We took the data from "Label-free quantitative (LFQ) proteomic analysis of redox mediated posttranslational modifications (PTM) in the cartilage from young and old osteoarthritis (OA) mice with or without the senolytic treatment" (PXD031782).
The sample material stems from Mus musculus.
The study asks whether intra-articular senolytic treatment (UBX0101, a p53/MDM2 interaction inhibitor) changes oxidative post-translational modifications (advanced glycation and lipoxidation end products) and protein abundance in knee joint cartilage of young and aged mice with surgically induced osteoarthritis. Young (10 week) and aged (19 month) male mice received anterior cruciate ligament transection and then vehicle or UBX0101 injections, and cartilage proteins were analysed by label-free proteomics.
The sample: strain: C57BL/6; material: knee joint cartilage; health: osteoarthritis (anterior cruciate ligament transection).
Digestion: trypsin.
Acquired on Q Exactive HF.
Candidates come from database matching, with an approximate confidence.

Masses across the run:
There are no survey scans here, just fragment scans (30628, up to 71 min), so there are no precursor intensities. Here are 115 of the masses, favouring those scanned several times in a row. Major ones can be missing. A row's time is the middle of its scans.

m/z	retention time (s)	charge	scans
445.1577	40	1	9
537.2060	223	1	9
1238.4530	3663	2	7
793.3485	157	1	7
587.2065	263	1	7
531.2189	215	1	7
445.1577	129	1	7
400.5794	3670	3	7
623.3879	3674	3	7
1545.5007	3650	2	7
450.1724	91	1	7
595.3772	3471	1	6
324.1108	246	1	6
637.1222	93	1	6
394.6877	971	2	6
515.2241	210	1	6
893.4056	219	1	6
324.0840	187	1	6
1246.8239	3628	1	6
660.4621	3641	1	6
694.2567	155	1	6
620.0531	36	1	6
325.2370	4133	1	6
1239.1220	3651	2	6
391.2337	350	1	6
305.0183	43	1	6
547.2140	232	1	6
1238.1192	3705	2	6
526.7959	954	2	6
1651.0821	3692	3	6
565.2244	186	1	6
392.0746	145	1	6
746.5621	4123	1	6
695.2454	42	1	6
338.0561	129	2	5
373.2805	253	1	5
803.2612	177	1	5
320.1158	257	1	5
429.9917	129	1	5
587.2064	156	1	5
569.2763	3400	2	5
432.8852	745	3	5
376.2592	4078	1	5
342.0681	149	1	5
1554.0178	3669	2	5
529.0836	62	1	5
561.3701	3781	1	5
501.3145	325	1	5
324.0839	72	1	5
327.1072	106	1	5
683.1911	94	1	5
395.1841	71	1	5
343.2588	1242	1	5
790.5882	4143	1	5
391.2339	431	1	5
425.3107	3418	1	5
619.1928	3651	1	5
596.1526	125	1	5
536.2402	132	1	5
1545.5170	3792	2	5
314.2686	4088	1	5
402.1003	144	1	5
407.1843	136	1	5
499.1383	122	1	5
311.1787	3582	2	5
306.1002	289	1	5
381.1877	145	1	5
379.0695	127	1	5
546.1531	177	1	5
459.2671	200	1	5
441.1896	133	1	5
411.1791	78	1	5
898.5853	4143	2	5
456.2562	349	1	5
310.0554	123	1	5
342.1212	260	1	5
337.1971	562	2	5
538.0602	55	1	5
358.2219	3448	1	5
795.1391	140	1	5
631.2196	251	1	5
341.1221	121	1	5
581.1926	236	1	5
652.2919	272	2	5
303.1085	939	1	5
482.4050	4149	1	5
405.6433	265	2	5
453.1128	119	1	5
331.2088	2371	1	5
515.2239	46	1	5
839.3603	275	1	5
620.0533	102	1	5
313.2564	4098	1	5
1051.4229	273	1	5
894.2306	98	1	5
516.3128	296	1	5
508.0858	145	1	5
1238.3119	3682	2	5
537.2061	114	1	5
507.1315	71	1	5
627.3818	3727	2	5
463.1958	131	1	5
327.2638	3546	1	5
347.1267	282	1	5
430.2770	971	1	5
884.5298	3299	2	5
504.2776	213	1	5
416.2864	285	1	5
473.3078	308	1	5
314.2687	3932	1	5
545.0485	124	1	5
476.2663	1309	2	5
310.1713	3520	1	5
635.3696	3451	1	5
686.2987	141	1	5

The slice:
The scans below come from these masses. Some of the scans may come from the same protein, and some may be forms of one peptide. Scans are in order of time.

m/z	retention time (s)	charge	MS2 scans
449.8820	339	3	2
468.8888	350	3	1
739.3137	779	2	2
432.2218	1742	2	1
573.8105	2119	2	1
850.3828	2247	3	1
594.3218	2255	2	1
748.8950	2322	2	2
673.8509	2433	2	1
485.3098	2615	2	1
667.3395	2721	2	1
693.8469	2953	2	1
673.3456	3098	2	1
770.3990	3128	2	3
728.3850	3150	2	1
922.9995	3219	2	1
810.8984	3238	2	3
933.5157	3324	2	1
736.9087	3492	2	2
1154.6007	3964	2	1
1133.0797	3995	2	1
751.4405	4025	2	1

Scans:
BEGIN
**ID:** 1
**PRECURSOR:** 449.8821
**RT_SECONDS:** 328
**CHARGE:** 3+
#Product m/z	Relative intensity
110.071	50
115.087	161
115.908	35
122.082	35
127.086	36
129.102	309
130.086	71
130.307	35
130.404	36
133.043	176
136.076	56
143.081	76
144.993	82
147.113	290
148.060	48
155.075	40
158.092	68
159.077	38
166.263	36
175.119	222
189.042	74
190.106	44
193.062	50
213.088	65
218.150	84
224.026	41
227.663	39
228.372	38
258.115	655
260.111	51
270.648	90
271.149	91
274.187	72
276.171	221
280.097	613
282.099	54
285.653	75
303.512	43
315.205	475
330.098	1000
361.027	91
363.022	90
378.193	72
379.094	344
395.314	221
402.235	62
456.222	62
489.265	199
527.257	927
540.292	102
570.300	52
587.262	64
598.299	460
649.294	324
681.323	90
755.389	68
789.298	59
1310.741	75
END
Rank 1: ASRPDATC[Carbamidomethyl]SSPAK [near certain, 99%]
Source protein: Chondroadherin (Chad, O55226)
Identified fragments:
527.26	b5
315.21	y3
598.30	b6
649.29	y6
129.10	y1-H2O
147.11	y1
489.27	y5
133.04	imm. C(cam)
681.32	b7-H2O
218.15	y2
130.09	y1-NH3
158.09	b3²⁺
402.24	y4
456.22	int. SRPD
570.30	a6
159.08	b2

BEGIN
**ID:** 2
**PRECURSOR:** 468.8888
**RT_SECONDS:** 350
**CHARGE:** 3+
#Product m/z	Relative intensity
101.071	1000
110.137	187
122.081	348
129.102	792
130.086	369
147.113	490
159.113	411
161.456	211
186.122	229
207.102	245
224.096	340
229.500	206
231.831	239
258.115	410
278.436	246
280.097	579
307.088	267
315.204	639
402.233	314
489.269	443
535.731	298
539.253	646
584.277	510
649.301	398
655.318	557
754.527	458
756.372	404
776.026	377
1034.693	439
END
Compared with scan 1, this peptide measures about 57.02 Da heavier. Recurring here: that scan's y1, y3, y4, y5 and y6. Moved by the same mass: that scan's b5 to 584.28, b6 to 655.32.
Rank 1: [Carbamidomethyl]-ASRPDATC[Carbamidomethyl]SSPAK [likely, 70%]
Source protein: Chondroadherin (Chad, O55226), if the peptide is right
Identified fragments:
101.07	a1
129.10	y1-H2O
315.20	y3
655.32	b6
584.28	b5
147.11	y1
489.27	y5
756.37	b7
649.30	y6
130.09	y1-NH3
402.23	y4

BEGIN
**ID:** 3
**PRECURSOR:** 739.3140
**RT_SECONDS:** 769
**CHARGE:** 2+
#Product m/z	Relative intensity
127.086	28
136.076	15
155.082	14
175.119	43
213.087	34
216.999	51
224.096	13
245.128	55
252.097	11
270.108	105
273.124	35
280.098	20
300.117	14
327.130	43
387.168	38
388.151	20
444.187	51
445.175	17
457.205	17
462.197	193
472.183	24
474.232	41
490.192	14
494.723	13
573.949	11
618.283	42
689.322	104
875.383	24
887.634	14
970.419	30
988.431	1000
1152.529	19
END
Rank 1: none found

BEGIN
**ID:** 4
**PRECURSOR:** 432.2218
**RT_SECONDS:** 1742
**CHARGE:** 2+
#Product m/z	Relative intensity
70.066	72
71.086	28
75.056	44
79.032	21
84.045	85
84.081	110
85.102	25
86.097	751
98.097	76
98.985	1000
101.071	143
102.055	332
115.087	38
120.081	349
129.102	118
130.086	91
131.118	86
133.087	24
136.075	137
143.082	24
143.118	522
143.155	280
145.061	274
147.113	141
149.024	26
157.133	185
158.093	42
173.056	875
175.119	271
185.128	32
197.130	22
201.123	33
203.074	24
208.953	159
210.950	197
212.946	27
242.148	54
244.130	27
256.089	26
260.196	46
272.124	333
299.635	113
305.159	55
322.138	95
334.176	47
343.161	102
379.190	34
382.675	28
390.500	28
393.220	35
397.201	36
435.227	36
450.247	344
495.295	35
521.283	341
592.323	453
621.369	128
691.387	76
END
Rank 1: [Carbamyl]-EVAAGAFR [very likely, 90%]
Source protein: Chondroadherin (Chad, O55226)
Identified fragments:
173.06	b1
592.32	y6
120.08	imm. F
450.25	y4
521.28	y5
272.12	b2
102.06	imm. E
145.06	a1
175.12	y1
343.16	b3
84.05	imm. E-H2O
691.39	y7
305.16	y2-NH3
242.15	int. VAA
158.09	y1-NH3
393.22	y3
244.13	a2

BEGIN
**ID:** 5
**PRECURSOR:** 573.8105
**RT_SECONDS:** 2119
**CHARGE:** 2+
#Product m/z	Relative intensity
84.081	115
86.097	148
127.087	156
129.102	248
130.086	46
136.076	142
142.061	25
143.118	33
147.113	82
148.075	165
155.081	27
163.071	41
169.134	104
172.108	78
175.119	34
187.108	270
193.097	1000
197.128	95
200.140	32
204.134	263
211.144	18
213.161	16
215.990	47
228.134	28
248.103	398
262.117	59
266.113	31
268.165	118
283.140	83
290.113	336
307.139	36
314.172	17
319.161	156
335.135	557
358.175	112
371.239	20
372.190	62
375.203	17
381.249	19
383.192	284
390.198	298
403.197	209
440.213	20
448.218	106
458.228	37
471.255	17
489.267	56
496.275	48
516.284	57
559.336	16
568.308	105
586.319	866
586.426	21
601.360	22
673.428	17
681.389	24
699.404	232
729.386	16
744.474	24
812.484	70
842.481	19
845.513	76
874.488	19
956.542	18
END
Rank 1: [Carbamidomethyl]-YNILPVADGK [likely, 75%]
Source protein: Pregnancy zone protein (Pzp, Q61838), if the peptide is right
Identified fragments:
193.10	a1
586.32	y6
335.14	b2
390.20	y4
383.19	int. PVAD
187.11	y2-NH3
204.13	y2
129.10	y1-H2O
699.40	y7
319.16	y3
86.10	imm. L/I
136.08	imm. Y
268.17	int. PVA
84.08	imm. K-NH3
448.22	b3
568.31	y6-H2O
169.13	int. PV-CO
197.13	int. PV
147.11	y1
812.48	y8
372.19	y4-H2O
489.27	y5
130.09	y1-NH3
307.14	a2
200.14	int. NI-CO
228.13	int. NI
681.39	y7-H2O
440.21	int. PVADG
381.25	int. LPVA
211.14	int. LP
471.26	y5-H2O

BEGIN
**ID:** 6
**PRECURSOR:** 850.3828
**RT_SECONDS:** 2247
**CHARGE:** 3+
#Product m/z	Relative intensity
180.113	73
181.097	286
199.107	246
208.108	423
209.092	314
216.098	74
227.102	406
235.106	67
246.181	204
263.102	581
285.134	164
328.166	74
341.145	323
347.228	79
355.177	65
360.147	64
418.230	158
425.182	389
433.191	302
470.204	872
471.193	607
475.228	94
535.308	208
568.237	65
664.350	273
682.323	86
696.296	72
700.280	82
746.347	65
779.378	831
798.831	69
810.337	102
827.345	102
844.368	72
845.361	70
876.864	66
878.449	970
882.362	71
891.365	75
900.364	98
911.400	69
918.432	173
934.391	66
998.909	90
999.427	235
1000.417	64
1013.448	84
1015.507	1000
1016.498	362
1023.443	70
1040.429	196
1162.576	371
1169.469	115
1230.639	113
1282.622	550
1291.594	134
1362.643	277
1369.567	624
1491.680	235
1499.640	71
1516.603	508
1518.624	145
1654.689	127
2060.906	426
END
Rank 1: QPFDPENTEEAEFHVDESTTVK [near certain, 99%]
Source protein: Alpha-1-antitrypsin 1-4 (Serpina1d, Q00897)
Identified fragments:
1015.51	y9
878.45	y8
470.20	b4-H2O
779.38	y7
1369.57	b12-H2O
471.19	b4-NH3
263.10	int. FD
1516.60	b13-H2O
208.11	b2-H2O
227.10	int. PE
1162.58	y10
341.15	int. PEN
209.09	b2-NH3
1362.64	y12
664.35	y6
199.11	int. PE-CO
1491.68	y13
535.31	y5
246.18	y2
1040.43	b9-H2O
918.43	y16²⁺
285.13	int. FH
1291.59	y11
1654.69	b14-NH3
1169.47	b10-H2O
827.35	b14-H2O²⁺
810.34	b7-H2O
998.91	b17-H2O²⁺
700.28	int. PENTEE
347.23	y3
216.10	int. NT
844.37	p-H2O³⁺
696.30	b6-H2O
911.40	b8-H2O
235.11	int. FD-CO
934.39	b16-H2O²⁺
876.86	b15-H2O²⁺
568.24	b5-NH3
355.18	b3-H2O
746.35	y13²⁺

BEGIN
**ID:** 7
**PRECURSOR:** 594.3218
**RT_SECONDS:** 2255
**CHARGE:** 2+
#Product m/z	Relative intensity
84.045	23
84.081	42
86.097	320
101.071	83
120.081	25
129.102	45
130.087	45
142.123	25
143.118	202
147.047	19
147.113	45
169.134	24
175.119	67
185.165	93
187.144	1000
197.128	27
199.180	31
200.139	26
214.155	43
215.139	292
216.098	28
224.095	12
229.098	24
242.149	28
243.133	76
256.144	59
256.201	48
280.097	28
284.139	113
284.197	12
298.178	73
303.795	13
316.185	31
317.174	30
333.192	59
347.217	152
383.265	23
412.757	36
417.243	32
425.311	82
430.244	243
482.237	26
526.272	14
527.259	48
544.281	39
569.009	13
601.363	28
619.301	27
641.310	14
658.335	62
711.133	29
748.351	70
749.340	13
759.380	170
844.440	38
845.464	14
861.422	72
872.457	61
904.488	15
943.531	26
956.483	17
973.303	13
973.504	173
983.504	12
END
Rank 1: TLTLTNNPWK [near certain, 99%]
Source protein: Chondroadherin (Chad, O55226)
Identified fragments:
187.14	a2
86.10	imm. L/I
215.14	b2
430.24	y3
973.50	y8
759.38	y6
284.14	int. PW
298.18	b3-H2O
658.34	y5
872.46	y7
333.19	y2
256.14	int. PW-CO
527.26	y4-NH3
130.09	y1-NH3
129.10	y1-H2O
147.11	y1
84.08	imm. K-NH3
544.28	y4
316.19	b3
216.10	int. TN
197.13	b2-H2O
956.48	y8-NH3
641.31	y5-NH3

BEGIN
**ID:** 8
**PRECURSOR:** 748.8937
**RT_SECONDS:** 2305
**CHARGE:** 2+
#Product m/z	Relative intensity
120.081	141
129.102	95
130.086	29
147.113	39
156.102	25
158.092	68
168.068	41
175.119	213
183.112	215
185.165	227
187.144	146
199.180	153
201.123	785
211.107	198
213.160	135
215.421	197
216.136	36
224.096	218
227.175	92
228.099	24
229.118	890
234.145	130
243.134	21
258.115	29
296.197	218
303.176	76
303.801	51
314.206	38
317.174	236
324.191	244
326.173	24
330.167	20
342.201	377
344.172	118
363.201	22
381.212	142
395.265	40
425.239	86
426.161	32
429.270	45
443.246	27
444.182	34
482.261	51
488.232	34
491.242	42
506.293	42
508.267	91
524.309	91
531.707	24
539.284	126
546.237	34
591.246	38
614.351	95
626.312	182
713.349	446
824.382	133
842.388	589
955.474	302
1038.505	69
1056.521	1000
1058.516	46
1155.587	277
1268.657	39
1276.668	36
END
Rank 1: EVLVTIESSGTFSK [near certain, 99%]
Source protein: Pregnancy zone protein (Pzp, Q61838)
Identified fragments:
1056.52	y10
229.12	b2
201.12	a2
842.39	y8
713.35	y7
342.20	b3
955.47	y9
1155.59	y11
324.19	b3-H2O
185.17	int. VL-CO
211.11	b2-H2O
626.31	y6
381.21	y3
120.08	imm. F
213.16	int. VL
824.38	y8-H2O
234.15	y2
539.28	y5
129.10	y1-H2O
524.31	b5-H2O
1038.51	y10-H2O
482.26	y4
147.11	y1
314.21	a3
216.14	y2-H2O
130.09	y1-NH3
443.25	int. VTIE
363.20	y3-H2O
243.13	int. IE
330.17	int. IES

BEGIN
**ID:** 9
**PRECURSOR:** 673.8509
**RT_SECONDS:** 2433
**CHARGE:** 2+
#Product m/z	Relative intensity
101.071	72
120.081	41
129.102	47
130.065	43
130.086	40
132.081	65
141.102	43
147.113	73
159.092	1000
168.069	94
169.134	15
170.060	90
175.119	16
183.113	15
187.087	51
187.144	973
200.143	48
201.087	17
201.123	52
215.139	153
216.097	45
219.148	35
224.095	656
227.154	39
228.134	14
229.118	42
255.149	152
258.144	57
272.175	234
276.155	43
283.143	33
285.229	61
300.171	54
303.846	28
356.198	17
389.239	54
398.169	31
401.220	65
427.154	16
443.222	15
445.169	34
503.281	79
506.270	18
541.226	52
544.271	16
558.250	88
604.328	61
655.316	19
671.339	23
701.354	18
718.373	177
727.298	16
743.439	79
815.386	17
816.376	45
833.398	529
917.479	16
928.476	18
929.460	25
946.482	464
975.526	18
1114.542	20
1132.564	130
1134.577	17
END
Rank 1: TLWLDNTNLEK [near certain, 99%]
Source protein: Chondroadherin (Chad, O55226)
Identified fragments:
159.09	imm. W
187.14	a2
833.40	y7
946.48	y8
272.18	int. LW-CO
718.37	y6
215.14	b2
1132.56	y9
503.28	y4
147.11	y1
401.22	b3
604.33	y5
258.14	y2-H2O
300.17	int. LW
389.24	y3
201.12	int. LD-CO
129.10	y1-H2O
816.38	y7-NH3
216.10	int. NT
276.16	y2
229.12	int. LD
130.09	y1-NH3
445.17	int. DNTN
929.46	y8-NH3
1114.54	y9-H2O
928.48	y8-H2O
815.39	y7-H2O
443.22	int. NTNL
228.13	int. NL

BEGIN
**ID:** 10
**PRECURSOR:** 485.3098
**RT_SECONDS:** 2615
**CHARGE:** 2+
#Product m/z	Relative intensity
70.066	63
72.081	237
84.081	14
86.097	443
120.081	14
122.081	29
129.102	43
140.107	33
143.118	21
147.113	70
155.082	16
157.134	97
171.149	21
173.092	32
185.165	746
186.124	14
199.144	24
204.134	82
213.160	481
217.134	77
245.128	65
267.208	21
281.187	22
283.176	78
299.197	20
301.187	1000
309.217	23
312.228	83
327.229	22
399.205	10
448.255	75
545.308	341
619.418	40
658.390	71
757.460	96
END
Rank 1: LVVLPFPGK [near certain, 99%]
Source protein: Fetuin-B (Fetub, Q9QXC1)
Identified fragments:
301.19	y3
185.17	a2
213.16	b2
86.10	imm. L/I
545.31	y5
72.08	imm. V
757.46	y7
312.23	b3
204.13	y2
283.18	y3-H2O
217.13	int. PF-CO
448.26	y4
658.39	y6
147.11	y1
245.13	int. PF
70.07	imm. P
129.10	y1-H2O
199.14	int. VV
171.15	int. VV-CO
155.08	int. PG
186.12	y2-H2O
84.08	imm. K-NH3
120.08	imm. F
399.21	int. PFPG

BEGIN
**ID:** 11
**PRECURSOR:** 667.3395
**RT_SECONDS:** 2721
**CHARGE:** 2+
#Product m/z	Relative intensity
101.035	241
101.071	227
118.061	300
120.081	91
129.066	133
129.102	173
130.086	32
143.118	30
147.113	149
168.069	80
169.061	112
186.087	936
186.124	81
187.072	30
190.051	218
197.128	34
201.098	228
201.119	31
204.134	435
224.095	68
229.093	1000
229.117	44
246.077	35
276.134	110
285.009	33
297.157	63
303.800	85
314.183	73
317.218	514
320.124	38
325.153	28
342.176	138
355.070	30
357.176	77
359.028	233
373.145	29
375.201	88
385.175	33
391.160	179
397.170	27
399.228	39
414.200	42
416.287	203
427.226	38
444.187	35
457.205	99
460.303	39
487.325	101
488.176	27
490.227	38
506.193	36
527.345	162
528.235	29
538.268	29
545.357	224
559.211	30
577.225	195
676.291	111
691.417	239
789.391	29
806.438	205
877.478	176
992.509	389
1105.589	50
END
Rank 1: [Carbamyl]-GQIDADGFAVLGK [very likely, 85%]
Source protein: Collagen alpha-1(IX) chain (Col9a1, Q05722)
Identified fragments:
229.09	b2
317.22	y3
204.13	y2
992.51	y10
101.04	b1
691.42	y7
201.10	a2
101.07	imm. Q
806.44	y8
416.29	y4
391.16	int. ADGF
877.48	y9
129.10	y1-H2O
147.11	y1
342.18	b3
276.13	int. GFA
487.33	y5
457.21	b4
120.08	imm. F
375.20	int. GFAV
186.12	y2-H2O
357.18	int. QID
314.18	a3
1105.59	y11
229.12	int. ID
320.12	int. DGF
130.09	y1-NH3
187.07	int. DA
528.24	b5
325.15	b3-NH3

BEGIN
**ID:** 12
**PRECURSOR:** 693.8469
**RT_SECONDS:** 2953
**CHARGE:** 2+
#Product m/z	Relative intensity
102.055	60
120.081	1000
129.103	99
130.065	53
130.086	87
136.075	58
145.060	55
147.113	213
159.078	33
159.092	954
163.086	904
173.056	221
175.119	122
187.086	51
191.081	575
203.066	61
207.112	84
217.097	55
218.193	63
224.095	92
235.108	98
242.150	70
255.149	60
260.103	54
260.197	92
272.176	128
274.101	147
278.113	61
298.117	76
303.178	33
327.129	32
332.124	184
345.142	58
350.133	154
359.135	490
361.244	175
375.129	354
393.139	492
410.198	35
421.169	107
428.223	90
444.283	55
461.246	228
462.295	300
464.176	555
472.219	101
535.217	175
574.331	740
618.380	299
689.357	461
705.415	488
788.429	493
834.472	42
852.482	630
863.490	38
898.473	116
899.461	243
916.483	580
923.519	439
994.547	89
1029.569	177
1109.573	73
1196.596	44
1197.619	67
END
Rank 1: [Carbamyl]-FSDAAFSGVTTLK [very likely, 90%]
Source protein: Chondroadherin (Chad, O55226)
Identified fragments:
120.08	imm. F
163.09	a1
852.48	y8
191.08	b1
464.18	b4
393.14	b3
705.42	y7
923.52	y9
375.13	b3-H2O
462.30	y4
618.38	y6
147.11	y1
535.22	b5
361.24	y3
274.10	int. SDA
129.10	y1-H2O
235.11	int. FS
260.20	y2
994.55	y10
130.09	y1-NH3
207.11	int. FS-CO
1109.57	y11
278.11	b2
203.07	int. SD
345.14	int. SDAA
145.06	int. SG
217.10	int. FS-H2O
444.28	y4-H2O
260.10	b2-H2O
834.47	y8-H2O

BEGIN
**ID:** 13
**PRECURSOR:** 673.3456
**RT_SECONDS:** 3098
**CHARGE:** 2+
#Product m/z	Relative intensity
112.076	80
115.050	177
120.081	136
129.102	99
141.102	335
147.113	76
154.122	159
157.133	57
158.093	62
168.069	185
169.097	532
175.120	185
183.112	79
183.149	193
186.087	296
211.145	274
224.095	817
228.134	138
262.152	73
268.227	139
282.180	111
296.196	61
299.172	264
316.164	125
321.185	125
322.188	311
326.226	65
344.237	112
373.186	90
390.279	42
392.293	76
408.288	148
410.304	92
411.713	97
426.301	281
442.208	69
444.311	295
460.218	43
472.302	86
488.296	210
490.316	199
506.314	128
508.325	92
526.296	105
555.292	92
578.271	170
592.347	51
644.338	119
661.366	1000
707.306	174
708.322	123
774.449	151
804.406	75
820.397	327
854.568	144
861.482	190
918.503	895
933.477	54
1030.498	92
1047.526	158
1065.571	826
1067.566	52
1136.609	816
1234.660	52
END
Rank 1: [Carbamyl]-AALNLLEC[Carbamidomethyl]GVSR [very likely, 85%]
Source protein: Peptidoglycan recognition protein 1 (Pglyrp1, O88593)
Identified fragments:
820.40	y7
186.09	b2
299.17	b3
175.12	y1
115.05	b1
578.27	y5
1047.53	y9
526.30	b5
1030.50	y9-NH3
262.15	y2
158.09	a2
933.48	y8

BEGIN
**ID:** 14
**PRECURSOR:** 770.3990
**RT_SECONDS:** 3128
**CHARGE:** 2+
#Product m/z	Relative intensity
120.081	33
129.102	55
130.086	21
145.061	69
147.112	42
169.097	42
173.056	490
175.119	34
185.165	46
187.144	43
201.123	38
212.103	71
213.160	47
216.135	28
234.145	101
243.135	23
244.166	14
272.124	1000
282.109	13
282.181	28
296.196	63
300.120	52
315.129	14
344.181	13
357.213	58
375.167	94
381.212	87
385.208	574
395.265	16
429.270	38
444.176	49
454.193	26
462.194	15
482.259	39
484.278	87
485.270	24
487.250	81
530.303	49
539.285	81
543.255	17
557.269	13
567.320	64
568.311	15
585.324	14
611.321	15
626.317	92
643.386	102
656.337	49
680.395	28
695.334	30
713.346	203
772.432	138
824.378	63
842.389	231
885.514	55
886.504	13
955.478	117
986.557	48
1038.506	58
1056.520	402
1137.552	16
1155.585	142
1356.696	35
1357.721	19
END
Against scan 8, the neutral mass is about 43.01 Da heavier. Shared peaks include that scan's y4, y5, y6, y7, y8, y9, y10 and y11. Moved by the same mass: scan 8's b2 to 272.12, b3 to 385.21.
Rank 1: [Carbamyl]-EVLVTIESSGTFSK [very likely, 90%]
Source protein: Pregnancy zone protein (Pzp, Q61838)
Identified fragments:
272.12	b2
385.21	b3
173.06	b1
1056.52	y10
842.39	y8
713.35	y7
1155.59	y11
955.48	y9
234.15	y2
626.32	y6
484.28	b4
381.21	y3
539.29	y5
145.06	a1
824.38	y8-H2O
357.21	a3
1038.51	y10-H2O
129.10	y1-H2O
213.16	int. VL
185.17	int. VL-CO
147.11	y1
482.26	y4
201.12	int. VT
120.08	imm. F
695.33	y7-H2O
680.40	b6-H2O
216.14	y2-H2O
243.14	int. IE
130.09	y1-NH3
585.32	b5
344.18	int. TIE

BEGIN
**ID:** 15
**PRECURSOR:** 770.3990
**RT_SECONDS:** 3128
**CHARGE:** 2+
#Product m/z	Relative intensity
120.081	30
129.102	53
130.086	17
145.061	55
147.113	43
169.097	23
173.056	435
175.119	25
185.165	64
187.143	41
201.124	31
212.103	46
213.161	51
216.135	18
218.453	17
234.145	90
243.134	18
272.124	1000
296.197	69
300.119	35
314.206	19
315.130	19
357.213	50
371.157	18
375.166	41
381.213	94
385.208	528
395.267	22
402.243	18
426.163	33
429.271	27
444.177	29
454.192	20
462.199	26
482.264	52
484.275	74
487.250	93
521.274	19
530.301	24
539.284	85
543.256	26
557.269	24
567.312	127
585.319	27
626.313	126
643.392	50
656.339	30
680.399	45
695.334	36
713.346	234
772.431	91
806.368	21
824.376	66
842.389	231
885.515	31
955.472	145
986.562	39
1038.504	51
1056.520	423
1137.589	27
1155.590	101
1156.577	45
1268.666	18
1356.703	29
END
The same precursor as scan 14 and at about the same time. The peaks in common include scan 14's y4, y5, y6, y7, y8, y9, y10 and y11.
Rank 1: [Carbamyl]-EVLVTIESSGTFSK [very likely, 90%]
Source protein: Pregnancy zone protein (Pzp, Q61838)
Identified fragments:
272.12	b2
385.21	b3
173.06	b1
1056.52	y10
713.35	y7
842.39	y8
955.47	y9
567.31	b5-H2O
626.31	y6
1155.59	y11
381.21	y3
234.15	y2
539.28	y5
484.28	b4
296.20	int. LVT-H2O
824.38	y8-H2O
185.17	int. VL-CO
145.06	a1
129.10	y1-H2O
482.26	y4
213.16	int. VL
1038.50	y10-H2O
357.21	a3
680.40	b6-H2O
147.11	y1
695.33	y7-H2O
201.12	int. VT
120.08	imm. F
585.32	b5
314.21	int. LVT
521.27	y5-H2O
243.13	int. IE
216.14	y2-H2O
1268.67	y12
130.09	y1-NH3

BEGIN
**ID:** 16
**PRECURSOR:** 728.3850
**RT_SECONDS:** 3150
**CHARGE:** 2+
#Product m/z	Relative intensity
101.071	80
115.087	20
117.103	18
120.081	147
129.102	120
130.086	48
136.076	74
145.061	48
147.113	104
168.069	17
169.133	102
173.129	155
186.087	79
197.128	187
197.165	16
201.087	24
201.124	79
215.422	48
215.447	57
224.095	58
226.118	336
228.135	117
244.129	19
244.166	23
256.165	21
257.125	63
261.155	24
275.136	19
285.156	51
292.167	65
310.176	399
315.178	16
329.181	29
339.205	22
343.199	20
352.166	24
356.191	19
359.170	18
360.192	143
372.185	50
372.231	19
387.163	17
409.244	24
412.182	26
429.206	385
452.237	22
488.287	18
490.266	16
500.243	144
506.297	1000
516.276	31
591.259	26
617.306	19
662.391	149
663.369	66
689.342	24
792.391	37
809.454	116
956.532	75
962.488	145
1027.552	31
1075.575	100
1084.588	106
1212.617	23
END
Rank 1: [Carbamyl]-TVQGAFFGVPVYK [very likely, 90%]
Source protein: Pregnancy zone protein (Pzp, Q61838)
Identified fragments:
506.30	y4
310.18	y2
429.21	b4
226.12	b2-H2O
197.13	int. VP
662.39	y6
120.08	imm. F
500.24	b5
360.19	int. PVY
129.10	y1-H2O
228.14	int. VQ
809.45	y7
1084.59	y10
147.11	y1
169.13	int. VP-CO
101.07	imm. Q
186.09	int. QG
956.53	y8
136.08	imm. Y
292.17	y2-H2O
257.13	int. QGA
285.16	int. VQG
372.19	b3
130.09	y1-NH3
145.06	b1
1027.55	y9
412.18	b4-NH3
352.17	int. FFG
409.24	y3
244.13	b2
356.19	int. VQGA
488.29	y4-H2O

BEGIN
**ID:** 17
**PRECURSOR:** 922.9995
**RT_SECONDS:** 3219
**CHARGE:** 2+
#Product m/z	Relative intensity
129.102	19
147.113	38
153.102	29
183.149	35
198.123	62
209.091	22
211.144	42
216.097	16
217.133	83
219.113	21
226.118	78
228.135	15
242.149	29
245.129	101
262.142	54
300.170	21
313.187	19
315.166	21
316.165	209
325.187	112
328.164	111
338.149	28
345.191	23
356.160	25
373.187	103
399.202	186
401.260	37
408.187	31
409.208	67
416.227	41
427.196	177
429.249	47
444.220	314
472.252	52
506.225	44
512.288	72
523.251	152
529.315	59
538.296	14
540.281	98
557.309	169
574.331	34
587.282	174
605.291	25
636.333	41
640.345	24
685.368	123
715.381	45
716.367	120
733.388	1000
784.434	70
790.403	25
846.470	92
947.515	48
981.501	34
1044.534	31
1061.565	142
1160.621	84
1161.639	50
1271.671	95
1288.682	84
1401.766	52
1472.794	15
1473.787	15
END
Rank 1: [Carbamidomethyl]-APFALQVNTLPLNFDK [likely, 70%]
Source protein: Pregnancy zone protein (Pzp, Q61838), if the peptide is right
Identified fragments:
733.39	y6
444.22	b4
316.17	int. PFA
587.28	int. PLNFD
557.31	b5
523.25	y4
1061.57	y9
685.37	b6
716.37	y6-NH3
325.19	int. PLN
373.19	b3
245.13	int. PF
1271.67	y11-NH3
846.47	y7
1160.62	y10
1288.68	y11
217.13	int. PF-CO
226.12	b2
784.43	b7
409.21	y3
198.12	a2
529.32	a5
262.14	y2
472.25	int. PLNF
1401.77	y12
947.52	y8
429.25	int. PFAL
715.38	y6-H2O
506.23	y4-NH3
211.14	int. LP
636.33	y5
416.23	a4
147.11	y1
183.15	int. LP-CO
981.50	b9-H2O
1044.53	y9-NH3
242.15	int. LQ
345.19	a3
219.11	int. FA
315.17	int. VNT
313.19	int. ALQ
129.10	y1-H2O
216.10	int. NT
228.14	int. QV
1473.79	y13 iso1
1472.79	y13

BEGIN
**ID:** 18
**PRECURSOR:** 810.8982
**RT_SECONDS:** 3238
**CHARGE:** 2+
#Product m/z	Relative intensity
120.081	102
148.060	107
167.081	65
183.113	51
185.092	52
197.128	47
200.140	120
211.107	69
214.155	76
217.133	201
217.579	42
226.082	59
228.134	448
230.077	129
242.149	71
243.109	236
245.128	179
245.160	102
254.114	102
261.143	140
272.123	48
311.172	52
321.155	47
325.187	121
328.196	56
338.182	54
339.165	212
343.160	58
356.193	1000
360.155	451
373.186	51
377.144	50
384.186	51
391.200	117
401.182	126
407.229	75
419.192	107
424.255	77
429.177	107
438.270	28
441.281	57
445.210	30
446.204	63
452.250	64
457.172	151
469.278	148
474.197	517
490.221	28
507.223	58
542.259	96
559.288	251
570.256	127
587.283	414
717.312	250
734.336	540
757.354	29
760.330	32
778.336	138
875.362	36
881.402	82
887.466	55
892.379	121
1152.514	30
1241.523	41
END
Rank 1: LNQLPSSFPFDNLE [near certain, 99%]
Source protein: Chondroadherin (Chad, O55226)
Identified fragments:
356.19	b3
734.34	y6
474.20	int. PFDN
360.16	int. PFD
228.13	b2
587.28	int. PFDNL
717.31	y6-NH3
243.11	int. NQ
339.17	b3-NH3
217.13	int. FP-CO
245.13	int. FP
469.28	b4
261.14	y2
230.08	int. DN
200.14	a2
148.06	y1
419.19	int. PSSF
254.11	int. PSS-H2O
120.08	imm. F
881.40	y7
214.16	int. QL-CO
242.15	int. QL
211.11	b2-NH3
167.08	int. PS-H2O
452.25	b4-NH3
507.22	int. FPFD
343.16	int. DNL
441.28	a4
328.20	a3
887.47	b8
338.18	b3-H2O
185.09	int. PS
377.14	int. FDN
272.12	int. PSS
1152.51	y10
490.22	y4

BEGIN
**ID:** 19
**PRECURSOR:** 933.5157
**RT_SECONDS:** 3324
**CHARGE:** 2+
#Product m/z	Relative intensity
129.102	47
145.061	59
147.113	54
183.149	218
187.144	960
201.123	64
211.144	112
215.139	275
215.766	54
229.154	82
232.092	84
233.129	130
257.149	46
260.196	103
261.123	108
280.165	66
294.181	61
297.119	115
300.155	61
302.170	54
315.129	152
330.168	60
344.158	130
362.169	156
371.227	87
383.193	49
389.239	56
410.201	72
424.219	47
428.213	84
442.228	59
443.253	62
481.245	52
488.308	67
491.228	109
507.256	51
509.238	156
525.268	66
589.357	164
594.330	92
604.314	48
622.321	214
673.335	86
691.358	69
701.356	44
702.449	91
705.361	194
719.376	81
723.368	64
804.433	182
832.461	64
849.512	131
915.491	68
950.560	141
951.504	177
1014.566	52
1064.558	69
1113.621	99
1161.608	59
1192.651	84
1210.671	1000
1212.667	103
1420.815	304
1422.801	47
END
Rank 1: TISGSPLPYTFITVEIK [near certain, 99%]
Source protein: Pregnancy zone protein (Pzp, Q61838)
Identified fragments:
1210.67	y10
187.14	a2
1420.82	y12
215.14	b2
183.15	int. PL-CO
622.32	int. PYTFI
589.36	y5
362.17	int. PYT
509.24	int. PYTF
950.56	y8
849.51	y7
233.13	int. PY-CO
344.16	int. PYT-H2O
211.14	int. PL
261.12	int. PY
260.20	y2
1113.62	y9
702.45	y6
371.23	y3-H2O
428.21	b5-H2O
232.09	int. SGS
1192.65	y10-H2O
719.38	int. PLPYTF
488.31	y4
525.27	b6-H2O
201.12	int. IS
723.37	int. PYTFIT
443.25	int. ITVE
330.17	int. TVE
145.06	int. SG
389.24	y3
302.17	b3
147.11	y1
129.10	y1-H2O

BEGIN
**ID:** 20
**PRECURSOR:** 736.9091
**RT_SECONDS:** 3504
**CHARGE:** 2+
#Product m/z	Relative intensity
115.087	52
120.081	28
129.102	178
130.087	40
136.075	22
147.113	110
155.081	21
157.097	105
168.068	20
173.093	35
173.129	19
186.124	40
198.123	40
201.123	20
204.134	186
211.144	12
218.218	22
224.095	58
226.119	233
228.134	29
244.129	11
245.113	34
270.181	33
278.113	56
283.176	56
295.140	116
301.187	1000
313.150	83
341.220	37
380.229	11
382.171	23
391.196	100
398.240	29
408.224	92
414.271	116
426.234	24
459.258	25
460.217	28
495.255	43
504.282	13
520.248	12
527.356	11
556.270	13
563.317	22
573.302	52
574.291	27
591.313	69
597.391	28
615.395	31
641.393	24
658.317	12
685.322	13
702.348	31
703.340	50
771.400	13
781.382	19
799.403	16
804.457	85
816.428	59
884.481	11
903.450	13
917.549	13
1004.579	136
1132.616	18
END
Rank 1: [Carbamyl]-LSPQSIYNLLPGK [very likely, 90%]
Source protein: Pregnancy zone protein (Pzp, Q61838)
Identified fragments:
301.19	y3
226.12	b2-H2O
204.13	y2
129.10	a1
1004.58	y9
414.27	y4
295.14	int. SPQ-H2O
147.11	y1
157.10	b1
391.20	int. IYN
804.46	y7
313.15	int. SPQ
278.11	int. YN
283.18	y3-H2O
703.34	int. PQSIYN
186.12	y2-H2O
130.09	y1-NH3
341.22	int. NLL
228.13	int. NL
426.23	int. PQSI
641.39	y6
136.08	imm. Y
155.08	int. PG
201.12	int. SI
173.13	int. SI-CO
504.28	int. IYNL
917.55	y8
556.27	b5
211.14	int. LP
244.13	b2
527.36	y5

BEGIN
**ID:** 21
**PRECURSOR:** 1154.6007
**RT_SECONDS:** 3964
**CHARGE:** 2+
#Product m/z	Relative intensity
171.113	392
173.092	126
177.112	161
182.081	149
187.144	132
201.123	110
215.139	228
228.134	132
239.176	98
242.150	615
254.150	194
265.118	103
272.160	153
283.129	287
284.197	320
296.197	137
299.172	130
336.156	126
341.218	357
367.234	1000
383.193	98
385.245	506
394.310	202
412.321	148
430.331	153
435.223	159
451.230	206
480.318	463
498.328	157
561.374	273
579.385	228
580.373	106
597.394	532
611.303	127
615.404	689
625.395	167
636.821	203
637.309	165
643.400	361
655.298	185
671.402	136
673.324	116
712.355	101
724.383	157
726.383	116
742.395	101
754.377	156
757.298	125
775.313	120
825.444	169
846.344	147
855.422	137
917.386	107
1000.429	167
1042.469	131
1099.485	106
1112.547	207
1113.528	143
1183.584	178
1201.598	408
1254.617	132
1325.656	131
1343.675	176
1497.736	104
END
Rank 1: AVLTIDETGTEAAAATVLQVATY [very likely, 90%]
Source protein: Alpha-1-antitrypsin 1-4 (Serpina1d, Q00897)
Identified fragments:
367.23	b4-H2O
385.25	b4
480.32	b5-H2O
1201.60	b12
171.11	b2
341.22	int. VLQ
284.20	b3
283.13	y2
1112.55	b11-H2O
254.15	int. ATV-H2O
1183.58	b12-H2O
1343.68	b14
435.22	y4-H2O
724.38	b7-H2O
498.33	b5
272.16	int. ATV
182.08	y1
1254.62	b13-H2O
1325.66	b14-H2O
299.17	int. QVA
336.16	y3-H2O
1497.74	b16-H2O
265.12	y2-H2O
742.40	b7

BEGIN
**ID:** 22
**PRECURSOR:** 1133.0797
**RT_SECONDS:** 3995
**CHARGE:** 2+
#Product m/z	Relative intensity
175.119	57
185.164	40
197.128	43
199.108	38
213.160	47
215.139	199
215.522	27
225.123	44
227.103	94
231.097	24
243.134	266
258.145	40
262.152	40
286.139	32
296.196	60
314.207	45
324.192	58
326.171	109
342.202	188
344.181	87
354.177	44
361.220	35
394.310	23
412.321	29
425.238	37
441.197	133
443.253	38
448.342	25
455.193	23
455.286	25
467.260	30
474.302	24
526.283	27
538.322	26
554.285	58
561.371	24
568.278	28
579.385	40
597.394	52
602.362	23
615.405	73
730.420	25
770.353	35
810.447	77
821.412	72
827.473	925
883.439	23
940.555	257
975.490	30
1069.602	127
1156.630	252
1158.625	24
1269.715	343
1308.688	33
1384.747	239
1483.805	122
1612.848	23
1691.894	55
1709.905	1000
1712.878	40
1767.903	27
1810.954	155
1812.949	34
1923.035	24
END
Rank 1: unassigned

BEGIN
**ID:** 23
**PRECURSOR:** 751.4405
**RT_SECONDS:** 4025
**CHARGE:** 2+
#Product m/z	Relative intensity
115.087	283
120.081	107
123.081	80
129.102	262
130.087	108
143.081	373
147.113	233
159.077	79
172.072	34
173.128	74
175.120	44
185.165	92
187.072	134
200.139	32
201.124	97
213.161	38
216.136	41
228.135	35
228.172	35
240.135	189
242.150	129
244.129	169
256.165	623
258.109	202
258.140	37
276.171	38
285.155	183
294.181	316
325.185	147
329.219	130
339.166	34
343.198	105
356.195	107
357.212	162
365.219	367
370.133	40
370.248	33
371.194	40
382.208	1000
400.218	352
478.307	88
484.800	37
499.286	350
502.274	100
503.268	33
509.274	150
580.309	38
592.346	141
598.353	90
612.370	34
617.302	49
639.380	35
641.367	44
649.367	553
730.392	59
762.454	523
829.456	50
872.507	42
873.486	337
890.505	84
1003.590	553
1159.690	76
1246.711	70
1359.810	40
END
Rank 1: [Carbamyl]-VISGVLQLGNIAFK [very likely, 90%]
Source protein: Myosin-9 (Myh9, Q8VDD5)
Identified fragments:
382.21	b4-H2O
256.17	b2
649.37	y6
1003.59	y9
762.45	y7
143.08	b1
365.22	y3
400.22	b4
499.29	b5
873.49	y8-NH3
294.18	y2
115.09	a1
129.10	y1-H2O
147.11	y1
285.16	int. LGN
244.13	int. SGV
357.21	int. ISGV
325.19	b3-H2O
592.35	y5
242.15	int. LQ
130.09	y1-NH3
356.20	int. GNIA
120.08	imm. F
343.20	b3
201.12	int. IS
185.17	int. VL-CO
478.31	y4
890.51	y8
1159.69	y11
173.13	int. IS-CO
1246.71	y12
1359.81	y13
276.17	y2-H2O
213.16	int. VL
228.14	int. NI
228.17	a2
172.07	int. GN
612.37	b6
200.14	int. NI-CO

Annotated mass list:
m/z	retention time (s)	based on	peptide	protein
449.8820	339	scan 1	ASRPDATC[Carbamidomethyl]SSPAK	Chad
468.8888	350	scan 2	[Carbamidomethyl]-ASRPDATC[Carbamidomethyl]SSPAK (uncertain)	Chad, if the peptide is right
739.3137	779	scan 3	unknown	-
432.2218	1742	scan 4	[Carbamyl]-EVAAGAFR	Chad
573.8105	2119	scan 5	[Carbamidomethyl]-YNILPVADGK (uncertain)	Pzp, if the peptide is right
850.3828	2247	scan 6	QPFDPENTEEAEFHVDESTTVK	Serpina1d
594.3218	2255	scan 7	TLTLTNNPWK	Chad
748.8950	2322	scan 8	EVLVTIESSGTFSK	Pzp
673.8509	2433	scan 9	TLWLDNTNLEK	Chad
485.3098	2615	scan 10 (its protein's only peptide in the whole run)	LVVLPFPGK	Fetub (rests on one peptide)
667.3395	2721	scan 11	[Carbamyl]-GQIDADGFAVLGK	Col9a1
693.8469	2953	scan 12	[Carbamyl]-FSDAAFSGVTTLK	Chad
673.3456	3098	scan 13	[Carbamyl]-AALNLLEC[Carbamidomethyl]GVSR	Pglyrp1
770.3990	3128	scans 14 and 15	[Carbamyl]-EVLVTIESSGTFSK	Pzp
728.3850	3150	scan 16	[Carbamyl]-TVQGAFFGVPVYK	Pzp
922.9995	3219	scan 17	[Carbamidomethyl]-APFALQVNTLPLNFDK (uncertain)	Pzp, if the peptide is right
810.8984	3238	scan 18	LNQLPSSFPFDNLE	Chad
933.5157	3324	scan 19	TISGSPLPYTFITVEIK	Pzp
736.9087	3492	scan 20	[Carbamyl]-LSPQSIYNLLPGK	Pzp
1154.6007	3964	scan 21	AVLTIDETGTEAAAATVLQVATY	Serpina1d
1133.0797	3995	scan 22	unknown	-
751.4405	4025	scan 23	[Carbamyl]-VISGVLQLGNIAFK	Myh9

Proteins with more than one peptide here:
- Scans 1, 4, 7, 9, 12 and 18: 6 peptides of Chondroadherin (Chad, O55226). These scans cover residues 88-95, 247-270, 279-302 and 318-330 of its 358 residues. Scan 2 may belong here too.
- Scans 6 and 21: 2 peptides of Alpha-1-antitrypsin 1-4 (Serpina1d, Q00897). These scans cover residues 214-235 and 355-377 of its 413 residues.
- Scans 8, 14, 15, 16, 19 and 20: 4 peptides of Pregnancy zone protein (Pzp, Q61838). These scans cover residues 90-106, 612-637 and 1293-1306 of its 1495 residues. Scans 5 and 17 may belong here too.